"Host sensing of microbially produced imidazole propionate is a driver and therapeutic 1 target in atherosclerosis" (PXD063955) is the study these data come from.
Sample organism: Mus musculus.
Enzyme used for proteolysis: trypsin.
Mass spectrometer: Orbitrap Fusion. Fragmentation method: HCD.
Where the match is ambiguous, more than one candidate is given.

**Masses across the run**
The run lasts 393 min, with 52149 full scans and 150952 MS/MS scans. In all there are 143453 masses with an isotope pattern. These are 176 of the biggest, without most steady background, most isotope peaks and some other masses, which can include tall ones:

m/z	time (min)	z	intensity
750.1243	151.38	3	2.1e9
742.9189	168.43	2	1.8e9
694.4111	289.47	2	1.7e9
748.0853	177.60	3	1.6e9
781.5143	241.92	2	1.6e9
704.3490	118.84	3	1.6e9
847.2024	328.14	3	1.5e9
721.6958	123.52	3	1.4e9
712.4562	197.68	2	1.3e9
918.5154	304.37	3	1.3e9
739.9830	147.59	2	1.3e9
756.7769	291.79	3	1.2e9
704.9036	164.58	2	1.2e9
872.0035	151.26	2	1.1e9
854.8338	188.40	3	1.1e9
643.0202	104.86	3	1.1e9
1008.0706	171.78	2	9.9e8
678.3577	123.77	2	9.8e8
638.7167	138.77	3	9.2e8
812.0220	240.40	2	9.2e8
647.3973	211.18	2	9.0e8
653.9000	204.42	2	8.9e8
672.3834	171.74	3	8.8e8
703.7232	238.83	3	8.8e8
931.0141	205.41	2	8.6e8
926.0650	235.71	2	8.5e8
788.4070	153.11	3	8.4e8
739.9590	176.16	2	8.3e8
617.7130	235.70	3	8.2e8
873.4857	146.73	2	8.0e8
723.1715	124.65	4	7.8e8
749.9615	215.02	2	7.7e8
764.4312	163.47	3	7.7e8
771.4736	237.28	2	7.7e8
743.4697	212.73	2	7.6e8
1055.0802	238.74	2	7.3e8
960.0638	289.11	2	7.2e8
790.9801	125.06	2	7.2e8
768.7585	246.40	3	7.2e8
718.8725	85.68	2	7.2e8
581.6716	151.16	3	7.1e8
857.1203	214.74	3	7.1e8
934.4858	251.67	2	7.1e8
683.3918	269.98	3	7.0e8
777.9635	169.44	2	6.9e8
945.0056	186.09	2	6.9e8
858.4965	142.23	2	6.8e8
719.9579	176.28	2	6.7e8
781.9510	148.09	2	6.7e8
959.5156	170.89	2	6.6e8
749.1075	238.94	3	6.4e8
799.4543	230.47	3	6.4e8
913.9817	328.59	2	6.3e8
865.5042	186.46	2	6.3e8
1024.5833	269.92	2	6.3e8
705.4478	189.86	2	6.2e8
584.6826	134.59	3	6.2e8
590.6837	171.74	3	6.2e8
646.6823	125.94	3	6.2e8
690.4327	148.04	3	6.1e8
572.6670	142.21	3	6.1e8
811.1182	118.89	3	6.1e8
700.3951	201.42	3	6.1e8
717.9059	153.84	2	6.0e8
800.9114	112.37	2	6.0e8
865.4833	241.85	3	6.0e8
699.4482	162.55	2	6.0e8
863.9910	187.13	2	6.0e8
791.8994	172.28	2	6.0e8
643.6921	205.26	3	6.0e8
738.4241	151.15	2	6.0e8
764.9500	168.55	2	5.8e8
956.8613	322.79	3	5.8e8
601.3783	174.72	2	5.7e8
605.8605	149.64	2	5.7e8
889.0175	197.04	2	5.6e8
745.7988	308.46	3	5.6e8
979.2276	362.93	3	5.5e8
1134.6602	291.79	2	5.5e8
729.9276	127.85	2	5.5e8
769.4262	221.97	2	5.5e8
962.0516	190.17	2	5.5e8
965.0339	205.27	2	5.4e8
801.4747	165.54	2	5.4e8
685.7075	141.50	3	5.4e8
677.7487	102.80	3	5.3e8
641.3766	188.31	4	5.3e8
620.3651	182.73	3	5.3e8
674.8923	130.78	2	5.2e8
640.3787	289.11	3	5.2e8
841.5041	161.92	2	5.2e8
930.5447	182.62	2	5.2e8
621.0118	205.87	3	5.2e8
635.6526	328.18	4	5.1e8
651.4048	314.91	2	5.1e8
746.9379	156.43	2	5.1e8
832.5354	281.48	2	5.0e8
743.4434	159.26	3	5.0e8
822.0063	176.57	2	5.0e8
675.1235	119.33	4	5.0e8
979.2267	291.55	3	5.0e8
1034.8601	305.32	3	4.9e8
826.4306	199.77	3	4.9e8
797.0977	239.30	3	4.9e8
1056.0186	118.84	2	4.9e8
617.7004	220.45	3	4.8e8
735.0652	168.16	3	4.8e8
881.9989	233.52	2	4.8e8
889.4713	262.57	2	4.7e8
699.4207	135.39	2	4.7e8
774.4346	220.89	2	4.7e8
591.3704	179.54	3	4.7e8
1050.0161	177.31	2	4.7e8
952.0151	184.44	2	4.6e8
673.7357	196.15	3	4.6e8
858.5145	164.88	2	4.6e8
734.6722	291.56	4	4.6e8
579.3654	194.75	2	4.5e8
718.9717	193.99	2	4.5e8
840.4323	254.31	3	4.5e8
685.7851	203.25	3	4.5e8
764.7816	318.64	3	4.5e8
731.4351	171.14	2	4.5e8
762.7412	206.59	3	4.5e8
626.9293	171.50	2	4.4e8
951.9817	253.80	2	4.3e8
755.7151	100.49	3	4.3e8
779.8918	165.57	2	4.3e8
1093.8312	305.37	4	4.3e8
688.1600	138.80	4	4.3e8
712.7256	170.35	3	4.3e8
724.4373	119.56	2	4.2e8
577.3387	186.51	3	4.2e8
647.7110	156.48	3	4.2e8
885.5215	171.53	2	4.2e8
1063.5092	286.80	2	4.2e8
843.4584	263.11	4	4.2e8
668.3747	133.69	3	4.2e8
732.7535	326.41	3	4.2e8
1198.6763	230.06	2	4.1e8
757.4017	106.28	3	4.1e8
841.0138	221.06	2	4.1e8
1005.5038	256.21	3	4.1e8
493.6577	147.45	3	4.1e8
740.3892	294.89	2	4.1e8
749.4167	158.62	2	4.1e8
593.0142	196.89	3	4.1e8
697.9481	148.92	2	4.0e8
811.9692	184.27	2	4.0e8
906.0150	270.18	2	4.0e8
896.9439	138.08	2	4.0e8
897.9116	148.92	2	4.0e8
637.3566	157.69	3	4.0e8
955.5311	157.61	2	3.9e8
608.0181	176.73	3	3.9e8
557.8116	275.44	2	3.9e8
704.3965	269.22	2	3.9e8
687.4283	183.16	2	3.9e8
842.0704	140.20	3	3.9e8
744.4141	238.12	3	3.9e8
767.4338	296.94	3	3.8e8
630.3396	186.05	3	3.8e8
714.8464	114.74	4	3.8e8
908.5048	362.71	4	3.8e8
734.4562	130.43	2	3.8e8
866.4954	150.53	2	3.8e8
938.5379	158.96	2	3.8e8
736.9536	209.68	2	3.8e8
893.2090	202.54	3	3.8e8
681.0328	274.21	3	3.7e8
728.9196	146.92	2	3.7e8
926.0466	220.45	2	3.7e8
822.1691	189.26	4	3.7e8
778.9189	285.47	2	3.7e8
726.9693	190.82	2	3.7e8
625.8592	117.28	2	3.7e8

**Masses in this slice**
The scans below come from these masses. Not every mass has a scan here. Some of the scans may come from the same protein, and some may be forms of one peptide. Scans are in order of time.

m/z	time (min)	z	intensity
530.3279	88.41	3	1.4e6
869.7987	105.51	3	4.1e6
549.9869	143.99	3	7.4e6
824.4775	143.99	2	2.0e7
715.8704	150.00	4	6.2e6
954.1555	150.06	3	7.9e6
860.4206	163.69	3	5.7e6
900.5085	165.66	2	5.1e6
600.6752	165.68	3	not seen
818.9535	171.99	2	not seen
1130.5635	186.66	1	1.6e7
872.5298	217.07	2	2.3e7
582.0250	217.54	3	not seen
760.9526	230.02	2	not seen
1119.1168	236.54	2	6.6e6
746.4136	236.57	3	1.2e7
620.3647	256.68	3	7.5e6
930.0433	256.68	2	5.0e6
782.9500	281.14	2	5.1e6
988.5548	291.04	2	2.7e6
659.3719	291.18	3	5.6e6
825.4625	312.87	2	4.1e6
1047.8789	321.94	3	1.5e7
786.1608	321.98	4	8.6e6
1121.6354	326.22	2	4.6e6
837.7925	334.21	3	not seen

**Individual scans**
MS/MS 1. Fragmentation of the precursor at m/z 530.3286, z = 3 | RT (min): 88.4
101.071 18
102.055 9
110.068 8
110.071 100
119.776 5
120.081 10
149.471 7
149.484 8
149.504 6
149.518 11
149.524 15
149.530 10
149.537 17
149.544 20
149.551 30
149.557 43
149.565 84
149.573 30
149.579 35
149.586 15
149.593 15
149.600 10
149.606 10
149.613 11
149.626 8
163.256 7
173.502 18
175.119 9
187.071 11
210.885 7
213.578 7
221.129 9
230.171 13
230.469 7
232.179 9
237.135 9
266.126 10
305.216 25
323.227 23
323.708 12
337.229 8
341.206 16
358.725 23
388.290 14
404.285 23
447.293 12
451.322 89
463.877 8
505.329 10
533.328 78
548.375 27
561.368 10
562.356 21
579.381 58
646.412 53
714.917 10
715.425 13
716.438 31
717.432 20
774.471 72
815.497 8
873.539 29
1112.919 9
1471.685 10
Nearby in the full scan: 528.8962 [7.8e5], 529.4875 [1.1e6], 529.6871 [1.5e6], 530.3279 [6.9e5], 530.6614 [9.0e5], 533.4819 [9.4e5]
Match: [TMTpro]-VEIQVHQK[TMTpro]
ID confidence: almost certain, 99%
Other contenders: n/a
From: PHD finger protein 21A (Phf21a, Q6ZPK0)
Interpreted peaks:
imm(Q): 101.071
imm(E): 102.055
imm(H): 110.071
internal VH: 237.135
internal HQ: 266.126
cleaved tag: 305.216
y3++: 358.725
b1: 404.285
y1: 451.322
a2: 505.329
b2: 533.328
y2-H2O: 561.368
y2-NH3: 562.356
y2: 579.381
b3: 646.412
y3: 716.438
b4: 774.471
b5: 873.539

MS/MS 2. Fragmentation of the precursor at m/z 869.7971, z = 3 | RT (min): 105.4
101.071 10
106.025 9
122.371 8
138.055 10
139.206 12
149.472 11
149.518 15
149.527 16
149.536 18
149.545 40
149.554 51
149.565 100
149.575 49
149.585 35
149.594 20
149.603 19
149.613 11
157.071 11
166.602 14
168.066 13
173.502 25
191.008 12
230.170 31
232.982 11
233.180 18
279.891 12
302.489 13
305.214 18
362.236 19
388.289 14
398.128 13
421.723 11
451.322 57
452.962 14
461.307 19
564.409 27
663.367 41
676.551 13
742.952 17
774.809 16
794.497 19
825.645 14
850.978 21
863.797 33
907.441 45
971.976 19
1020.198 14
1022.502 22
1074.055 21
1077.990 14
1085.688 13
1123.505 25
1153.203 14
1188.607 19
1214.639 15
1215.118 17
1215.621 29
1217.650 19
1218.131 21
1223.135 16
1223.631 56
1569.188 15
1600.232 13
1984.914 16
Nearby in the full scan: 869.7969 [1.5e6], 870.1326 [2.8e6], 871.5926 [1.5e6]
Match: [TMTpro]-GVSDEDTDEEK[TMTpro]ETLK[TMTpro]
ID confidence: almost certain, 99%
Other contenders: n/a
From: Rab GTPase-activating protein 1 (Rabgap1, A2AWA9)
Interpreted peaks:
cleaved tag: 305.214
b1: 362.236
y1: 451.322
b2: 461.307
y2: 564.409
b4: 663.367
y7++: 742.952
y4: 794.497
y9++: 850.978
precursor-H2O+++: 863.797
b6: 907.441
b12++: 971.976
b13++: 1022.502
y13++: 1074.055
b8: 1123.505

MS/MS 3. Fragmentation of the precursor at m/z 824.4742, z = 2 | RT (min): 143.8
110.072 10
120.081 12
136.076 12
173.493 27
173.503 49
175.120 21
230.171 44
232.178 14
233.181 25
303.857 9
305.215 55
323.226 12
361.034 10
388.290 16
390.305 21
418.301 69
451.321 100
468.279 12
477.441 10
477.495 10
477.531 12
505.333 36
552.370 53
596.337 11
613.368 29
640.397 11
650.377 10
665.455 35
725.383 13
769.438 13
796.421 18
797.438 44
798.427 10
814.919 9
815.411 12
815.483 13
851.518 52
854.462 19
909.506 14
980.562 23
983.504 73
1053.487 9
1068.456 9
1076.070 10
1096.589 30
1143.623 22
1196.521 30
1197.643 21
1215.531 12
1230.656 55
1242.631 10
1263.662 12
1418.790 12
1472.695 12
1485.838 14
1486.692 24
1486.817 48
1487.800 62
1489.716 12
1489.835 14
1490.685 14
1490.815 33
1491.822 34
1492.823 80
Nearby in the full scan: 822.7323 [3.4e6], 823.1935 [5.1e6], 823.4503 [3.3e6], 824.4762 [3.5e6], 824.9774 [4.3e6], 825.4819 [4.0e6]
Match: [TMTpro]-LSYEGELTK[TMTpro]
ID confidence: almost certain, 99%
Other contenders: n/a
From: Pigment epithelium-derived factor (SERPINF1, Q95121, Bos taurus), a common contaminant
Interpreted peaks:
imm(Y): 136.076
cleaved tag: 305.215
a1: 390.305
b1: 418.301
y1: 451.321
b2: 505.333
y2: 552.370
a3: 640.397
y3: 665.455
b4: 797.438
y5: 851.518
b5: 854.462
y6: 980.562
b6: 983.504
b7: 1096.589
y7: 1143.623
b8: 1197.643
y8: 1230.656

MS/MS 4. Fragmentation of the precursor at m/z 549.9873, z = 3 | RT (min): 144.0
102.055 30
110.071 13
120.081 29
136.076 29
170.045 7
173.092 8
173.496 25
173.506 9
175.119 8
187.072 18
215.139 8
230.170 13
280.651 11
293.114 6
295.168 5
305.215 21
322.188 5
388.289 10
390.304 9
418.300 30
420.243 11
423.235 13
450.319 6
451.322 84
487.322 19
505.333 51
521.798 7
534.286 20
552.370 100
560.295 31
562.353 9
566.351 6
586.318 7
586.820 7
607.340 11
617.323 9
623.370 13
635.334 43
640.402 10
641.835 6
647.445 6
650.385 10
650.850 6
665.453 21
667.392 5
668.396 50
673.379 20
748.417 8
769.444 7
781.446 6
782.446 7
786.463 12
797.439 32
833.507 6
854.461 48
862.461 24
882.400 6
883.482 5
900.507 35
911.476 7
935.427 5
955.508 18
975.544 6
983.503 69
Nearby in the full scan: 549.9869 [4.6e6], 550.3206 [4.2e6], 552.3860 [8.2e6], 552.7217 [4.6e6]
The same neutral mass as scan 3, in a different charge state and at about the same time. Shared peaks include scan 3's b1, b2, b4, b5, b6, y1, y2 and y3.
Match: [TMTpro]-LSYEGELTK[TMTpro]
ID confidence: almost certain, 99%
Other contenders: n/a
From: Pigment epithelium-derived factor (SERPINF1, Q95121, Bos taurus), a common contaminant
Interpreted peaks:
imm(E): 102.055
imm(Y): 136.076
internal EG: 187.072
internal LT: 215.139
internal YE: 293.114
cleaved tag: 305.215
a1: 390.304
b1: 418.300
y1: 451.322
b2-H2O: 487.322
b2: 505.333
y2: 552.370
a3: 640.402
y3-H2O: 647.445
b3-H2O: 650.385
y3: 665.453
b3: 668.396
a4: 769.444
b4: 797.439
y5-H2O: 833.507
b5: 854.461
a6: 955.508
b6: 983.503

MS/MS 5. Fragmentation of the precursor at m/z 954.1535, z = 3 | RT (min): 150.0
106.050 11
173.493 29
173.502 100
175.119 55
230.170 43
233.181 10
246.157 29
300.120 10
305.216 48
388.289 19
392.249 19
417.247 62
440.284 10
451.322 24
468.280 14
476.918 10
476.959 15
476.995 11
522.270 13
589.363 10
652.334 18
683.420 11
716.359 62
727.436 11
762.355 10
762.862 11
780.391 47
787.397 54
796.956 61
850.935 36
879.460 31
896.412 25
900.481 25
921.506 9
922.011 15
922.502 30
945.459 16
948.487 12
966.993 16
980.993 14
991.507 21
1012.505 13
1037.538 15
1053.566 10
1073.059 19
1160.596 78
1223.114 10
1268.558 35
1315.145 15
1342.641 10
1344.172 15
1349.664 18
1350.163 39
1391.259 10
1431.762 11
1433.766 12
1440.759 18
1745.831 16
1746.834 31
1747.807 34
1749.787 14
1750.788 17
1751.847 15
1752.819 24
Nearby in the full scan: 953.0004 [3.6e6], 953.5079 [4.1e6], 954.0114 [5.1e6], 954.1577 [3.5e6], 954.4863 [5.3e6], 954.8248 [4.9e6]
Match: [TMTpro]-SMEQVC[Carbamidomethyl]GGDK[TMTpro]PYIAPSDLER
ID confidence: almost certain, 99%
Other contenders: n/a
From: Atlastin-2 (Atl2, Q6PA06)
Interpreted peaks:
y1: 175.119
internal PSD: 300.120
cleaved tag: 305.216
b1: 392.249
y3: 417.247
b3: 652.334
y6: 716.359
b4: 780.391
y7: 787.397
y11++: 796.956
b10++: 850.935
b5: 879.460
y8: 900.481
precursor-NH3+++: 948.487
b12++: 980.993
y15++: 991.507
b13++: 1037.538
b14++: 1073.059
y10: 1160.596
b9: 1268.558

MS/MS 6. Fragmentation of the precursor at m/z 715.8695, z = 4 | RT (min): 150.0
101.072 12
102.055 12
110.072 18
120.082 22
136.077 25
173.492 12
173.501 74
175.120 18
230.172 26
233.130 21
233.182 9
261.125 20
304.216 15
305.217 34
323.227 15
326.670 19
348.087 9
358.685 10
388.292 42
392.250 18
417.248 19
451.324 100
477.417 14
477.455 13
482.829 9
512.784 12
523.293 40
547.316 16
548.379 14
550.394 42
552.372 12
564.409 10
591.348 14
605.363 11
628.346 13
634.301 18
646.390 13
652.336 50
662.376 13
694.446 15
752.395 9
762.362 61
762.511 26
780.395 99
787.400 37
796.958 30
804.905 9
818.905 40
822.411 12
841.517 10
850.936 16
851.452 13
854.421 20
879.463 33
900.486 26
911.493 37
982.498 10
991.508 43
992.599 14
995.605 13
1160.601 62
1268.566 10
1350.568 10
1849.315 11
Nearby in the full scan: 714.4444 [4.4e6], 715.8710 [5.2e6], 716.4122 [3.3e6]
Same neutral mass as scan 5, in a different charge state and at about the same time. Recurring here: scan 5's b10++, y1, y3, y7, y8, y10, y11++ and y15++.
Match: [TMTpro]-SMEQVC[Carbamidomethyl]GGDK[TMTpro]PYIAPSDLER
ID confidence: almost certain, 99%
Other contenders: n/a
From: Atlastin-2 (Atl2, Q6PA06)
Interpreted peaks:
imm(Q): 101.072
imm(E): 102.055
imm(Y): 136.077
y1: 175.120
cleaved tag: 305.217
y6++: 358.685
b1: 392.250
y3: 417.248
b2: 523.293
internal GDK[TMTpro]: 605.363
b3: 652.336
a4: 752.395
b4: 780.395
y7: 787.400
y11++: 796.958
b10++: 850.936
b5: 879.463
y8: 900.486
y14++: 911.493
y15-H2O++: 982.498
y15++: 991.508
y10: 1160.601
b9: 1268.566

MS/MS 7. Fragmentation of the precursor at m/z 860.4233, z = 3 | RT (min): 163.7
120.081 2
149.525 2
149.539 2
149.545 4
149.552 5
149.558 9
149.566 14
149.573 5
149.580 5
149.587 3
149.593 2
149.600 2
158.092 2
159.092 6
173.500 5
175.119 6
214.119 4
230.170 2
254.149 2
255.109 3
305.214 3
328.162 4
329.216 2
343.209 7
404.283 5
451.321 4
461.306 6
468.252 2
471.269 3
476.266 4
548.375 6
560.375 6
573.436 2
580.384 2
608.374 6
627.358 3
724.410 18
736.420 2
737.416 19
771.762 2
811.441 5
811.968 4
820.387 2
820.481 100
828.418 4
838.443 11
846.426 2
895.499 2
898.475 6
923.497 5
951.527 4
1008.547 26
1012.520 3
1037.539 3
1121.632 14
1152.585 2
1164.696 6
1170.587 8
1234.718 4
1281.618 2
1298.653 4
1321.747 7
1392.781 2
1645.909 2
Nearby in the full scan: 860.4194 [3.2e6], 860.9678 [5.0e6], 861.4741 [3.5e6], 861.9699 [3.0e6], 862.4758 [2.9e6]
Match: [TMTpro]-VGFEWNEDGAGTNSSPGVQPAR
ID confidence: almost certain, 99%
Other contenders: n/a
From: Pigment epithelium-derived factor (SERPINF1, Q95121, Bos taurus), a common contaminant
Interpreted peaks:
imm(F): 120.081
y1-NH3: 158.092
imm(W): 159.092
y1: 175.119
internal PGV: 254.149
cleaved tag: 305.214
y3: 343.209
b1: 404.283
b2: 461.306
y4: 471.269
a3: 580.384
b3: 608.374
y6: 627.358
y7: 724.410
b4: 737.416
y8: 811.441
a5: 895.499
y9: 898.475
b5: 923.497
y10: 1012.520
b6: 1037.539
y12-H2O: 1152.585
y12: 1170.587
b8: 1281.618
y14: 1298.653

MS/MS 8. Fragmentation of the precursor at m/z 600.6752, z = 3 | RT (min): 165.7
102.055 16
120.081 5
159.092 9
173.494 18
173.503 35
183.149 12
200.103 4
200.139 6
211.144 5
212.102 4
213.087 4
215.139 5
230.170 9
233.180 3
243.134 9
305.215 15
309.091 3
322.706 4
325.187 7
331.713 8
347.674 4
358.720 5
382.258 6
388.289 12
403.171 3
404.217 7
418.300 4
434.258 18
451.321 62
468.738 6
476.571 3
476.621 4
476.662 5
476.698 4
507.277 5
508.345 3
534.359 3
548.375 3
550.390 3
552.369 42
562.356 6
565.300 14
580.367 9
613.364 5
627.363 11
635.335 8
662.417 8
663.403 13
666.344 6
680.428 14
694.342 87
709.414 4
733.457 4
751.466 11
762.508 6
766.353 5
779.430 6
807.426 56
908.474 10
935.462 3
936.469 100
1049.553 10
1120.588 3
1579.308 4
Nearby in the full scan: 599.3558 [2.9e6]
Match: [TMTpro]-EMELELAQTK[TMTpro]
ID confidence: almost certain, 99%
Other contenders: n/a
From: Rab GTPase-activating protein 1 (Rabgap1, A2AWA9) (or a close relative)
Interpreted peaks:
imm(E): 102.055
internal AQ: 200.103
internal EL-CO: 215.139
internal EL: 243.134
cleaved tag: 305.215
y3-H2O++: 331.713
b1: 434.258
y1: 451.321
y2-H2O: 534.359
y2: 552.369
b2: 565.300
y3-H2O: 662.417
y3-NH3: 663.403
a3: 666.344
y3: 680.428
b3: 694.342
y4-H2O: 733.457
y4: 751.466
a4: 779.430
b4: 807.426
a5: 908.474
b5: 936.469
b6: 1049.553
b7: 1120.588

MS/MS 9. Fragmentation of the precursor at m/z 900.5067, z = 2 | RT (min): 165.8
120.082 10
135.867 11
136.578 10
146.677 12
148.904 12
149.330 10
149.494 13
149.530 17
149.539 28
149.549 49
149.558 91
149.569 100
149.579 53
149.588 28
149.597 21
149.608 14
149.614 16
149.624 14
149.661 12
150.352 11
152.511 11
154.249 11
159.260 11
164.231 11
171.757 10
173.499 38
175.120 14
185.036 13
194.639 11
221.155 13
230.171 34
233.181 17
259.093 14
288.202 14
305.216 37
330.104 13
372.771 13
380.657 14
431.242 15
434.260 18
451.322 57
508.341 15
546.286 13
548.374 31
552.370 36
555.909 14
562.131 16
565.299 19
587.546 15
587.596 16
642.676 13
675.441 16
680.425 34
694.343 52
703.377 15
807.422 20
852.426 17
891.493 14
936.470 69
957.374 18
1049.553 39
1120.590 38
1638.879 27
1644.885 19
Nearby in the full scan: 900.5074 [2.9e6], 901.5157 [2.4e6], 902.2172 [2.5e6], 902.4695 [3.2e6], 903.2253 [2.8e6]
Same neutral mass as scan 8, in a different charge state and at about the same time. Shared peaks include that scan's b3, b4, b5, b6, b7, y1, y2 and y3.
Match: [TMTpro]-EMELELAQTK[TMTpro]
ID confidence: almost certain, 99%
Other contenders: n/a
From: Rab GTPase-activating protein 1 (Rabgap1, A2AWA9) (or a close relative)
Interpreted peaks:
cleaved tag: 305.216
b1: 434.260
y1: 451.322
y2: 552.370
b2: 565.299
y3: 680.425
b3: 694.343
b4: 807.422
b5: 936.470
b6: 1049.553
b7: 1120.590

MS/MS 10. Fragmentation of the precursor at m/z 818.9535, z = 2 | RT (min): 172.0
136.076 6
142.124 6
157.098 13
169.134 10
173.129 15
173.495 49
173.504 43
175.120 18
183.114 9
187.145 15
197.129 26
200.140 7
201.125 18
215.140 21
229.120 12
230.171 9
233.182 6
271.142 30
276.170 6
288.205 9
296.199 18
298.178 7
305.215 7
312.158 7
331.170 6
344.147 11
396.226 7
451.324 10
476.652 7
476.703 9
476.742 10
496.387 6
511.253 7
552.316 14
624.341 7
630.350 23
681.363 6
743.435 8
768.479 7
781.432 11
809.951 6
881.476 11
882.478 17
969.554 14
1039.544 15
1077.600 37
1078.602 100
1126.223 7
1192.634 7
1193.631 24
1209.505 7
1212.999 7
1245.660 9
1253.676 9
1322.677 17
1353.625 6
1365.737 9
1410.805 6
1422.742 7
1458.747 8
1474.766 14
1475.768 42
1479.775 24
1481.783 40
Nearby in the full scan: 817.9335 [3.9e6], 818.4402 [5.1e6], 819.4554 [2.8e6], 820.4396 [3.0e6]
Match: [TMTpro]-SFENSLGINVPR
ID confidence: more likely than not, 80%
Other contenders: n/a
From: UTP--glucose-1-phosphate uridylyltransferase (Ugp2, Q91ZJ5), if the peptide is right
Interpreted peaks:
y1: 175.120
cleaved tag: 305.215
y7: 768.479
precursor-H2O++: 809.951
y9: 969.554
b7: 1039.544
y11: 1245.660
b10: 1365.737

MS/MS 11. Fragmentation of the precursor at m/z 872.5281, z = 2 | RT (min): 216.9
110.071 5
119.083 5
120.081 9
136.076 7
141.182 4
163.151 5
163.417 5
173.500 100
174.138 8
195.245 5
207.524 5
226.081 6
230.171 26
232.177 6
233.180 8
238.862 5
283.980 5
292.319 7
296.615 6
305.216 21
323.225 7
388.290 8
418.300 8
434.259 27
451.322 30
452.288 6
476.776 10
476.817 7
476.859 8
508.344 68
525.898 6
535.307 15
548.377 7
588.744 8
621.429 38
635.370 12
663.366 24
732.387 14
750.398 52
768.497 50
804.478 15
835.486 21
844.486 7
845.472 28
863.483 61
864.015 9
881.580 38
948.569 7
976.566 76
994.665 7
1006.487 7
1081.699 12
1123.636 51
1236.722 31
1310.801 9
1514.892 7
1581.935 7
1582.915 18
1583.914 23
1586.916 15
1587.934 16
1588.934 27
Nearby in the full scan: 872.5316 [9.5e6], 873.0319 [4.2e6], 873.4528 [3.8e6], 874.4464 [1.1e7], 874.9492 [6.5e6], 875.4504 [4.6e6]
Match: [TMTpro]-TDTGALLFIGK[TMTpro]
ID confidence: almost certain, 99%
Other contenders: n/a
From: Pigment epithelium-derived factor (SERPINF1, Q95121, Bos taurus), a common contaminant
Interpreted peaks:
imm(F): 120.081
cleaved tag: 305.216
y1: 451.322
y2: 508.344
y3: 621.429
b5-H2O: 732.387
b5: 750.398
y4: 768.497
a6: 835.486
b6-H2O: 845.472
b6: 863.483
precursor-NH3++: 864.015
y5: 881.580
a7: 948.569
b7: 976.566
y6: 994.665
b8: 1123.636
b9: 1236.722

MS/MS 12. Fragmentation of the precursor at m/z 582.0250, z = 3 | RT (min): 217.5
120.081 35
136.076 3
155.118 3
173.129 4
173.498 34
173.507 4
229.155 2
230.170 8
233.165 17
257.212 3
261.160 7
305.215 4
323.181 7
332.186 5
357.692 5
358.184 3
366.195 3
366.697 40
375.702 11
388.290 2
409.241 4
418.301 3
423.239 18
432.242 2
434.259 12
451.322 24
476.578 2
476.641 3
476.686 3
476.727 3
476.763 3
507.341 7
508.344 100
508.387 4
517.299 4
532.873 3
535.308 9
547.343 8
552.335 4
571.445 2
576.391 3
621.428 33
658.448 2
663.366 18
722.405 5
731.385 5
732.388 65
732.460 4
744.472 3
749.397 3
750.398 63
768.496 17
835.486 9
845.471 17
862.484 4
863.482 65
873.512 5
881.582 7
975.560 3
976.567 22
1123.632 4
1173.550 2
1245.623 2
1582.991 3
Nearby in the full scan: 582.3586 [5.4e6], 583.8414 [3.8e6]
Same neutral mass as scan 11, at another charge. Shared peaks include that scan's b6, b7, b8, y1, y2, y3, y4 and y5.
Match: [TMTpro]-TDTGALLFIGK[TMTpro]
ID confidence: almost certain, 99%
Other contenders: n/a
From: Pigment epithelium-derived factor (SERPINF1, Q95121, Bos taurus), a common contaminant
Interpreted peaks:
imm(F): 120.081
internal LF-CO: 233.165
internal LF: 261.160
cleaved tag: 305.215
y1: 451.322
y2: 508.344
y3: 621.428
a5: 722.405
b5-H2O: 732.388
b5: 750.398
y4: 768.496
a6: 835.486
b6-H2O: 845.471
b6: 863.482
y5: 881.582
b7: 976.567
b8: 1123.632

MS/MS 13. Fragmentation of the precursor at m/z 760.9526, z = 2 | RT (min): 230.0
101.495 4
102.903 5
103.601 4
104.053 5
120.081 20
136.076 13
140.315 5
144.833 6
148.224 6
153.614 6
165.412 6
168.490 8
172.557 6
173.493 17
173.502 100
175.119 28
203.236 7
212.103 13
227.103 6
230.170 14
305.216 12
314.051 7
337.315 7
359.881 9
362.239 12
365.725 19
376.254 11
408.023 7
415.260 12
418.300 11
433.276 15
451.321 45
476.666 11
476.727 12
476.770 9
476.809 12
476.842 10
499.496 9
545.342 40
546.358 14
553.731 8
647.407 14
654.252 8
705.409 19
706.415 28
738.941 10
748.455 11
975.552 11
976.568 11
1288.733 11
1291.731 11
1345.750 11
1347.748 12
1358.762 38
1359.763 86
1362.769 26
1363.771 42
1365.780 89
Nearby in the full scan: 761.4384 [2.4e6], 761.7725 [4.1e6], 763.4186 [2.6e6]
Match: [TMTpro]-GALTTVEGLISR
ID confidence: almost certain, 99%
Other contenders: n/a
From: Zinc finger protein ZPR1 (Zpr1, Q62384)
Interpreted peaks:
y1: 175.119
cleaved tag: 305.216
b1: 362.239
b2-H2O: 415.260
b2: 433.276
y5: 545.342
b3: 546.358
b4: 647.407
b5: 748.455
y9: 975.552
b7: 976.568

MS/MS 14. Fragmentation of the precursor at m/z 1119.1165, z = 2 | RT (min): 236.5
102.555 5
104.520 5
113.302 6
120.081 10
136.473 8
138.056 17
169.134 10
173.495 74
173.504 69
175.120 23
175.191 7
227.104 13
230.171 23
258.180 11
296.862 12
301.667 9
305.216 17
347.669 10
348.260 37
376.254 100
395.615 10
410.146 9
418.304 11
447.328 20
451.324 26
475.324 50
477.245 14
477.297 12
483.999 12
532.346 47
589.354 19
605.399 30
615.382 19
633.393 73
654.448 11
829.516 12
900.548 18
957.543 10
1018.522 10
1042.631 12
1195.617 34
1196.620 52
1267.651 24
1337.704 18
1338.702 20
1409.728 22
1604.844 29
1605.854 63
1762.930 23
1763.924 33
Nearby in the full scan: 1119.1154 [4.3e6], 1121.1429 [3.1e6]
Match: [TMTpro]-AVGTPVAAAPSSSFTPGFLR
ID confidence: highly likely, 90%
Other contenders: n/a
From: mRNA decay activator protein ZFP36L2 (Zfp36l2, P23949)
Interpreted peaks:
imm(F): 120.081
y1: 175.120
cleaved tag: 305.216
a1: 348.260
b1: 376.254
a2: 447.328
b2: 475.324
b3: 532.346
y5: 589.354
a4: 605.399
b4-H2O: 615.382
b4: 633.393
b6: 829.516
b7: 900.548
b9: 1042.631
y11: 1195.617
y13: 1337.704
y13 13C: 1338.702
y16: 1604.844
y18: 1762.930
y18 13C: 1763.924

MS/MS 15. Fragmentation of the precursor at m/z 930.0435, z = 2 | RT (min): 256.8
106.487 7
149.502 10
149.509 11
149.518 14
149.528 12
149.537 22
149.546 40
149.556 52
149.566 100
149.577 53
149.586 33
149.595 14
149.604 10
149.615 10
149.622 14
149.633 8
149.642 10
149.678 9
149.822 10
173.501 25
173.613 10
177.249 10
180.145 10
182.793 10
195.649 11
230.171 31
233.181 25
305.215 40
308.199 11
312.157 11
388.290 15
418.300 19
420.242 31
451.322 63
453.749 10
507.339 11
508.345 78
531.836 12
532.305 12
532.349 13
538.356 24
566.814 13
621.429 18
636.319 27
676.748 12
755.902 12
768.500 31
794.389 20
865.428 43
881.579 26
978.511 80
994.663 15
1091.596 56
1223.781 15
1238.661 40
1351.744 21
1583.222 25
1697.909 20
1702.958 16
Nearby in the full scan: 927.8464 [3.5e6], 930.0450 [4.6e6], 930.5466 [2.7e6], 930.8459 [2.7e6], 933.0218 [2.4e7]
Relative to scan 12, this peptide measures about 115.02 Da heavier. Recurring here: scan 12's y1, y2, y3, y4 and y5. Moved by the same mass: scan 12's b5 to 865.428 (b6 here), b6 to 978.511 (b7 here), b7 to 1091.596 (b8 here), b8 to 1238.661 (b9 here).
Match: [TMTpro]-DTDTGALLFIGK[TMTpro]
ID confidence: almost certain, 99%
Other contenders: n/a
From: Pigment epithelium-derived factor (SERPINF1, Q95121, Bos taurus), a common contaminant
Interpreted peaks:
cleaved tag: 305.215
b1: 420.242
y1: 451.322
y2: 508.345
y3: 621.429
b3: 636.319
y4: 768.500
b5: 794.389
b6: 865.428
y5: 881.579
b7: 978.511
y6: 994.663
b8: 1091.596
y9: 1223.781
b9: 1238.661
b10: 1351.744

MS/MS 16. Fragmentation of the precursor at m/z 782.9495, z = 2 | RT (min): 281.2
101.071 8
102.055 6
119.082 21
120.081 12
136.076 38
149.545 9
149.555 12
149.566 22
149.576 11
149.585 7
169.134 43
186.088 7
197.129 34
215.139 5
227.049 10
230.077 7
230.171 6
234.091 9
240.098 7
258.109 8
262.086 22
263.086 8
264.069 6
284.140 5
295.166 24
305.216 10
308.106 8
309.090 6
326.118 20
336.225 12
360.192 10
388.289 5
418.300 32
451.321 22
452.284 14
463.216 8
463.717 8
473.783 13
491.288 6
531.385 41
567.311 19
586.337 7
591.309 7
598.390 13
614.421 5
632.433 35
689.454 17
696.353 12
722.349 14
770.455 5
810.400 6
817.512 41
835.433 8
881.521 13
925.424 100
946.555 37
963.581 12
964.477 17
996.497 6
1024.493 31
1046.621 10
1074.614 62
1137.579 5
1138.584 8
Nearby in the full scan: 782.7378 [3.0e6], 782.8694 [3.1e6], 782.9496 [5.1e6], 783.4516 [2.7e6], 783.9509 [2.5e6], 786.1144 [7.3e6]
Match: [TMTpro]-LLTGQEQPVYL
ID confidence: almost certain, 99%
Other contenders: n/a
From: Amyloid-beta A4 precursor protein-binding family A member 3 (Apba3, O88888)
Interpreted peaks:
imm(Q): 101.071
imm(E): 102.055
imm(Y): 136.076
y2: 295.166
cleaved tag: 305.216
internal PVY: 360.192
b1: 418.300
y4: 491.288
b2: 531.385
b3-H2O: 614.421
b3: 632.433
b4: 689.454
b5: 817.512
b6: 946.555
a7: 1046.621
b7: 1074.614

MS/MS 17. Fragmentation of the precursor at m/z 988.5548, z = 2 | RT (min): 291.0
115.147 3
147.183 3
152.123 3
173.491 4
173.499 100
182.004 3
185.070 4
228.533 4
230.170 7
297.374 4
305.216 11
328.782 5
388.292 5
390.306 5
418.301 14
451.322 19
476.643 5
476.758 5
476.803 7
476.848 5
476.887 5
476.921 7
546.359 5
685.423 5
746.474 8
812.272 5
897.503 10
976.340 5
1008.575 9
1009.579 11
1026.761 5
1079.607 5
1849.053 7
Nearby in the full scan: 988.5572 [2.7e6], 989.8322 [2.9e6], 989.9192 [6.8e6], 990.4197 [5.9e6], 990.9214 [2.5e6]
Match: [TMTpro]-LQSLFDAPDFSK[TMTpro]
ID confidence: almost certain, 99%
Other contenders: n/a
From: Pigment epithelium-derived factor (SERPINF1, Q95121, Bos taurus), a common contaminant
Interpreted peaks:
cleaved tag: 305.216
a1: 390.306
b1: 418.301
y1: 451.322
b2: 546.359
y3: 685.423
b4: 746.474
y5: 897.503
b6: 1008.575
b6 13C: 1009.579
b7: 1079.607

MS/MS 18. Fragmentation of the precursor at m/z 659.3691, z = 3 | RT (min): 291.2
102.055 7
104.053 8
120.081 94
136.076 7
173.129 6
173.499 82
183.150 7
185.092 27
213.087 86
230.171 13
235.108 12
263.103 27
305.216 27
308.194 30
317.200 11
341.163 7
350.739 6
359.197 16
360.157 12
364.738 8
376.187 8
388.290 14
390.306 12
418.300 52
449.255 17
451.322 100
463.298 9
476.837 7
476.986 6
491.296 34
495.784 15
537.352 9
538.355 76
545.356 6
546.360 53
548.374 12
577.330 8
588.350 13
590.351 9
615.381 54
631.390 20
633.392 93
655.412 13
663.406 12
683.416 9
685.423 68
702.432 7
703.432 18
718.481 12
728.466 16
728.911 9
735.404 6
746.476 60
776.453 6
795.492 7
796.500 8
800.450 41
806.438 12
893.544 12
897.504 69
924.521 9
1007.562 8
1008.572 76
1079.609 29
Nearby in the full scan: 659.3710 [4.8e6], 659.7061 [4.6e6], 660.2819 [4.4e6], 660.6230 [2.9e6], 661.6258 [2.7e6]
Same neutral mass as scan 17, in a different charge state and at about the same time. Recurring here: scan 17's b1, b2, b4, b6, b7, y1, y3 and y5.
Match: [TMTpro]-LQSLFDAPDFSK[TMTpro]
ID confidence: almost certain, 99%
Other contenders: n/a
From: Pigment epithelium-derived factor (SERPINF1, Q95121, Bos taurus), a common contaminant
Interpreted peaks:
imm(F): 120.081
internal PD-CO: 185.092
internal PD: 213.087
internal FS: 235.108
internal FD: 263.103
cleaved tag: 305.216
internal PDF: 360.157
internal LFD: 376.187
a1: 390.306
b1: 418.300
y5++: 449.255
y1: 451.322
y2: 538.355
b2: 546.360
b3-H2O: 615.381
b3: 633.392
y3: 685.423
a4: 718.481
b4-H2O: 728.466
b4: 746.476
y4: 800.450
b5: 893.544
y5: 897.504
b6: 1008.572
b7: 1079.609

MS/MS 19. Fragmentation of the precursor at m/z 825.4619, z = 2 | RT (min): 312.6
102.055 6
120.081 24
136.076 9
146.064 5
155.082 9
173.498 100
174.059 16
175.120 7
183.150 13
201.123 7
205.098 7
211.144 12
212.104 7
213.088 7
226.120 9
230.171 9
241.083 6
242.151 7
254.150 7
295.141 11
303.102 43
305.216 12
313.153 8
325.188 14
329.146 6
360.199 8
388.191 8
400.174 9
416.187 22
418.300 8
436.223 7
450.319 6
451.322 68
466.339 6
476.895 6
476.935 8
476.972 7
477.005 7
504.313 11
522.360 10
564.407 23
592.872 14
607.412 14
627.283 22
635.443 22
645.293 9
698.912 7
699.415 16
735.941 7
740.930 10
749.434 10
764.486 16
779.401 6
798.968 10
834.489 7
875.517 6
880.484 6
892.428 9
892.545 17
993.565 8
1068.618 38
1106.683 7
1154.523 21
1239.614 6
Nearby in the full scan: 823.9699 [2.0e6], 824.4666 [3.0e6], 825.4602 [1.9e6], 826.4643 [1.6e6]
Match: [Acetyl]-MELQTLQEALK[TMTpro]
ID confidence: almost certain, 99%
Other contenders: n/a
From: PHD finger protein 21A (Phf21a, Q6ZPK0)
Interpreted peaks:
imm(E): 102.055
a1: 146.064
b1: 174.059
b2: 303.102
cleaved tag: 305.216
internal QEA: 329.146
a3: 388.191
b3: 416.187
y1: 451.322
y2: 564.407
b5-H2O: 627.283
y3: 635.443
b5: 645.293
y4: 764.486
y5-NH3: 875.517
y5: 892.545
y7: 1106.683

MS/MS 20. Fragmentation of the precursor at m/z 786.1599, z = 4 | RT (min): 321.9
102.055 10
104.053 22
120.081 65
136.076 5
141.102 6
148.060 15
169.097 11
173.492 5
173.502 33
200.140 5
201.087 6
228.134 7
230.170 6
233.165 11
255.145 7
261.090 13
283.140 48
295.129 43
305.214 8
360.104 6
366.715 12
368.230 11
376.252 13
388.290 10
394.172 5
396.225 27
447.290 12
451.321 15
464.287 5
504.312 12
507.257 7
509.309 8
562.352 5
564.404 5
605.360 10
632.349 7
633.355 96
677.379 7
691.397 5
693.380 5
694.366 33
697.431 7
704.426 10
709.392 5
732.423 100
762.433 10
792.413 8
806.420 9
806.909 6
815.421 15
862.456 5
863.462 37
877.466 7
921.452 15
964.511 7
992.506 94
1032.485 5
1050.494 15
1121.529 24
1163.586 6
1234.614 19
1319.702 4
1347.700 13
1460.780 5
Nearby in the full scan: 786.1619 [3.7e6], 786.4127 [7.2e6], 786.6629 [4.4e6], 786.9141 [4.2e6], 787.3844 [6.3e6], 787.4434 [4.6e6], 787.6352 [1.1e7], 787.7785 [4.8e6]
Match: [TMTpro]-AAGEVMEPANLLAEEK[TMTpro]DEDLLFE
ID confidence: highly likely, 90%
Other contenders: n/a
From: V-type proton ATPase subunit D (Atp6v1d, P57746)
Interpreted peaks:
imm(E): 102.055
imm(M): 104.053
imm(F): 120.081
internal PA-CO: 141.102
y1: 148.060
internal PA: 169.097
internal NL-CO: 200.140
internal AE: 201.087
internal NL: 228.134
internal ME: 261.090
internal PAN: 283.140
y2: 295.129
cleaved tag: 305.214
internal DED: 360.104
b1: 376.252
internal PANL: 396.225
b2: 447.290
b3: 504.312
internal PANLL: 509.309
internal EK[TMTpro]: 562.352
a4: 605.360
b4: 633.355
internal EK[TMTpro]D: 677.379
internal EEK[TMTpro]: 691.397
a5: 704.426
b5: 732.423
internal AEEK[TMTpro]: 762.433
internal K[TMTpro]DED: 792.413
internal EEK[TMTpro]D: 806.420
b6: 863.462
a7: 964.511
b7: 992.506

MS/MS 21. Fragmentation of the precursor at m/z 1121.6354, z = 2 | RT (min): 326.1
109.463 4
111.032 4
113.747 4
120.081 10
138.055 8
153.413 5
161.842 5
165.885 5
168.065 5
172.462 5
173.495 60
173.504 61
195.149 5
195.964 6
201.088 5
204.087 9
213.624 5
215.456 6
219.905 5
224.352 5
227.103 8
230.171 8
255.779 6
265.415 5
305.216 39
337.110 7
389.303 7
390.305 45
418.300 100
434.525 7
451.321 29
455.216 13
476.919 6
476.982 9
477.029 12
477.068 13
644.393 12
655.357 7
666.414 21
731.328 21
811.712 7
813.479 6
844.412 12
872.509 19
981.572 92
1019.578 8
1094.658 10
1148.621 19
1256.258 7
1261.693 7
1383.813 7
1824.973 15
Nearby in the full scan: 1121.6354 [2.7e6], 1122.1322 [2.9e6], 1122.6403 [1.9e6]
Match: [TMTpro]-IPELDFEIPAFSQK[TMTpro]
ID confidence: almost certain, 99%
Other contenders: n/a
From: Zinc finger protein ZPR1 (Zpr1, Q62384)
Interpreted peaks:
imm(F): 120.081
internal PE: 227.103
cleaved tag: 305.216
a1: 390.305
b1: 418.300
y1: 451.321
internal PELD: 455.216
b3: 644.393
y3: 666.414
internal PELDFE: 731.328
y4: 813.479
b5: 872.509
y6: 981.572
b6: 1019.578
y7: 1094.658
b7: 1148.621
y13: 1824.973

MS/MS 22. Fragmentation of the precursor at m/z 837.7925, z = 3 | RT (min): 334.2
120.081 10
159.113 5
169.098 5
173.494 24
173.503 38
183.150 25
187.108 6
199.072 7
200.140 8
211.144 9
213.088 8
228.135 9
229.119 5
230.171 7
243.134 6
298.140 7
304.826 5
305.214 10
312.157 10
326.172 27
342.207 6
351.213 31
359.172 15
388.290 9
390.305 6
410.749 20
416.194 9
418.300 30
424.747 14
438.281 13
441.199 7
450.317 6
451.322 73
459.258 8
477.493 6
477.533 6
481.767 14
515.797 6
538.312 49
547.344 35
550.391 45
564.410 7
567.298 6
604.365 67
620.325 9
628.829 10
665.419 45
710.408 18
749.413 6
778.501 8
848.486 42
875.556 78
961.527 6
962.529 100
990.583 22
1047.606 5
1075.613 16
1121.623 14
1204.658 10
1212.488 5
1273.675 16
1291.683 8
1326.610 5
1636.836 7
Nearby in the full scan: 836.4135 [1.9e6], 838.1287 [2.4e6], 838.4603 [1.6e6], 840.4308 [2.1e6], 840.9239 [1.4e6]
Match: [TMTpro]-LEGPFNIESVMDPIDVK[TMTpro]
ID confidence: almost certain, 99%
Other contenders: n/a
From: Glypican-4 (Gpc4, P51655) (or a close relative)
Interpreted peaks:
imm(F): 120.081
internal SV-CO: 159.113
internal SV-H2O: 169.098
internal PI-CO: 183.150
internal SV: 187.108
internal NI-CO: 200.140
internal PI: 211.144
internal DP: 213.088
internal NI: 228.135
internal ID: 229.119
internal IE: 243.134
cleaved tag: 305.214
internal DPI: 326.172
internal PFN: 359.172
a1: 390.305
internal GPFN: 416.194
b1: 418.300
y5++: 438.281
internal DPID: 441.199
y1: 451.322
b2: 547.344
y2: 550.391
b3: 604.365
y3: 665.419
y4: 778.501
b5: 848.486
y5: 875.556
b6: 962.529
y6: 990.583
b7: 1075.613
y7: 1121.623
b8: 1204.658
b9-H2O: 1273.675
b9: 1291.683
b12: 1636.836

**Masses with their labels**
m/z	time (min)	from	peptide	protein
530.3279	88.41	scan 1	[TMTpro]-VEIQVHQK[TMTpro]	Phf21a
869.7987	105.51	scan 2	[TMTpro]-GVSDEDTDEEK[TMTpro]ETLK[TMTpro]	Rabgap1
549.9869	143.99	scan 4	[TMTpro]-LSYEGELTK[TMTpro]	SERPINF1 of Bos taurus, a contaminant
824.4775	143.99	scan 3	[TMTpro]-LSYEGELTK[TMTpro]	SERPINF1 of Bos taurus, a contaminant
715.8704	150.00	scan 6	[TMTpro]-SMEQVC[Carbamidomethyl]GGDK[TMTpro]PYIAPSDLER	Atl2
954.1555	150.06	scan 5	[TMTpro]-SMEQVC[Carbamidomethyl]GGDK[TMTpro]PYIAPSDLER	Atl2
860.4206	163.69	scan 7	[TMTpro]-VGFEWNEDGAGTNSSPGVQPAR	SERPINF1 of Bos taurus, a contaminant
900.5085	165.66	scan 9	[TMTpro]-EMELELAQTK[TMTpro]	Rabgap1 (or a close relative)
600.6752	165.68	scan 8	[TMTpro]-EMELELAQTK[TMTpro]	Rabgap1 (or a close relative)
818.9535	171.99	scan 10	[TMTpro]-SFENSLGINVPR (uncertain)	Ugp2, if the peptide is right
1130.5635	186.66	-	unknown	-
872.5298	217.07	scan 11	[TMTpro]-TDTGALLFIGK[TMTpro]	SERPINF1 of Bos taurus, a contaminant
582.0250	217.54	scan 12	[TMTpro]-TDTGALLFIGK[TMTpro]	SERPINF1 of Bos taurus, a contaminant
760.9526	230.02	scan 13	[TMTpro]-GALTTVEGLISR	Zpr1
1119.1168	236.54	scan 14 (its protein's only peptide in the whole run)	[TMTpro]-AVGTPVAAAPSSSFTPGFLR	Zfp36l2 (rests on one peptide)
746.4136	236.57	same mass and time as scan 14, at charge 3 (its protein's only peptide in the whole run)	[TMTpro]-AVGTPVAAAPSSSFTPGFLR	Zfp36l2 (rests on one peptide)
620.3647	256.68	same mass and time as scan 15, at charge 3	[TMTpro]-DTDTGALLFIGK[TMTpro]	SERPINF1 of Bos taurus, a contaminant
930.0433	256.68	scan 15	[TMTpro]-DTDTGALLFIGK[TMTpro]	SERPINF1 of Bos taurus, a contaminant
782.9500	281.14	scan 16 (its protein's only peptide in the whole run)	[TMTpro]-LLTGQEQPVYL	Apba3 (rests on one peptide)
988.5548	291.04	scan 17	[TMTpro]-LQSLFDAPDFSK[TMTpro]	SERPINF1 of Bos taurus, a contaminant
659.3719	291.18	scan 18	[TMTpro]-LQSLFDAPDFSK[TMTpro]	SERPINF1 of Bos taurus, a contaminant
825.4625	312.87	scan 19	[Acetyl]-MELQTLQEALK[TMTpro]	Phf21a
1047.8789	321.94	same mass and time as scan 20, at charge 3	[TMTpro]-AAGEVMEPANLLAEEK[TMTpro]DEDLLFE	Atp6v1d
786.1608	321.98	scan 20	[TMTpro]-AAGEVMEPANLLAEEK[TMTpro]DEDLLFE	Atp6v1d
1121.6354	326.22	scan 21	[TMTpro]-IPELDFEIPAFSQK[TMTpro]	Zpr1
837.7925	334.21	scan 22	[TMTpro]-LEGPFNIESVMDPIDVK[TMTpro]	Gpc4 (or a close relative)

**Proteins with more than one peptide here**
- Scans 1 and 19: 2 peptides of PHD finger protein 21A (Phf21a, Q6ZPK0). These scans cover residues 1-19 of its 688 residues.
- Scans 2, 8 and 9: 2 peptides of Rab GTPase-activating protein 1 (Rabgap1, A2AWA9). These scans cover residues 985-999 and 1004-1013 of its 1064 residues. 1 of the peptides could also come from a close relative.
- Scans 3, 4, 7, 11, 12, 15, 17 and 18: 5 peptides of Pigment epithelium-derived factor (SERPINF1, Q95121, Bos taurus), a common contaminant. These scans cover residues 317-325, 332-343, 358-379 and 398-409 of its 416 residues.
- Scans 13 and 21: 2 peptides of Zinc finger protein ZPR1 (Zpr1, Q62384). These scans cover residues 127-152 of its 459 residues.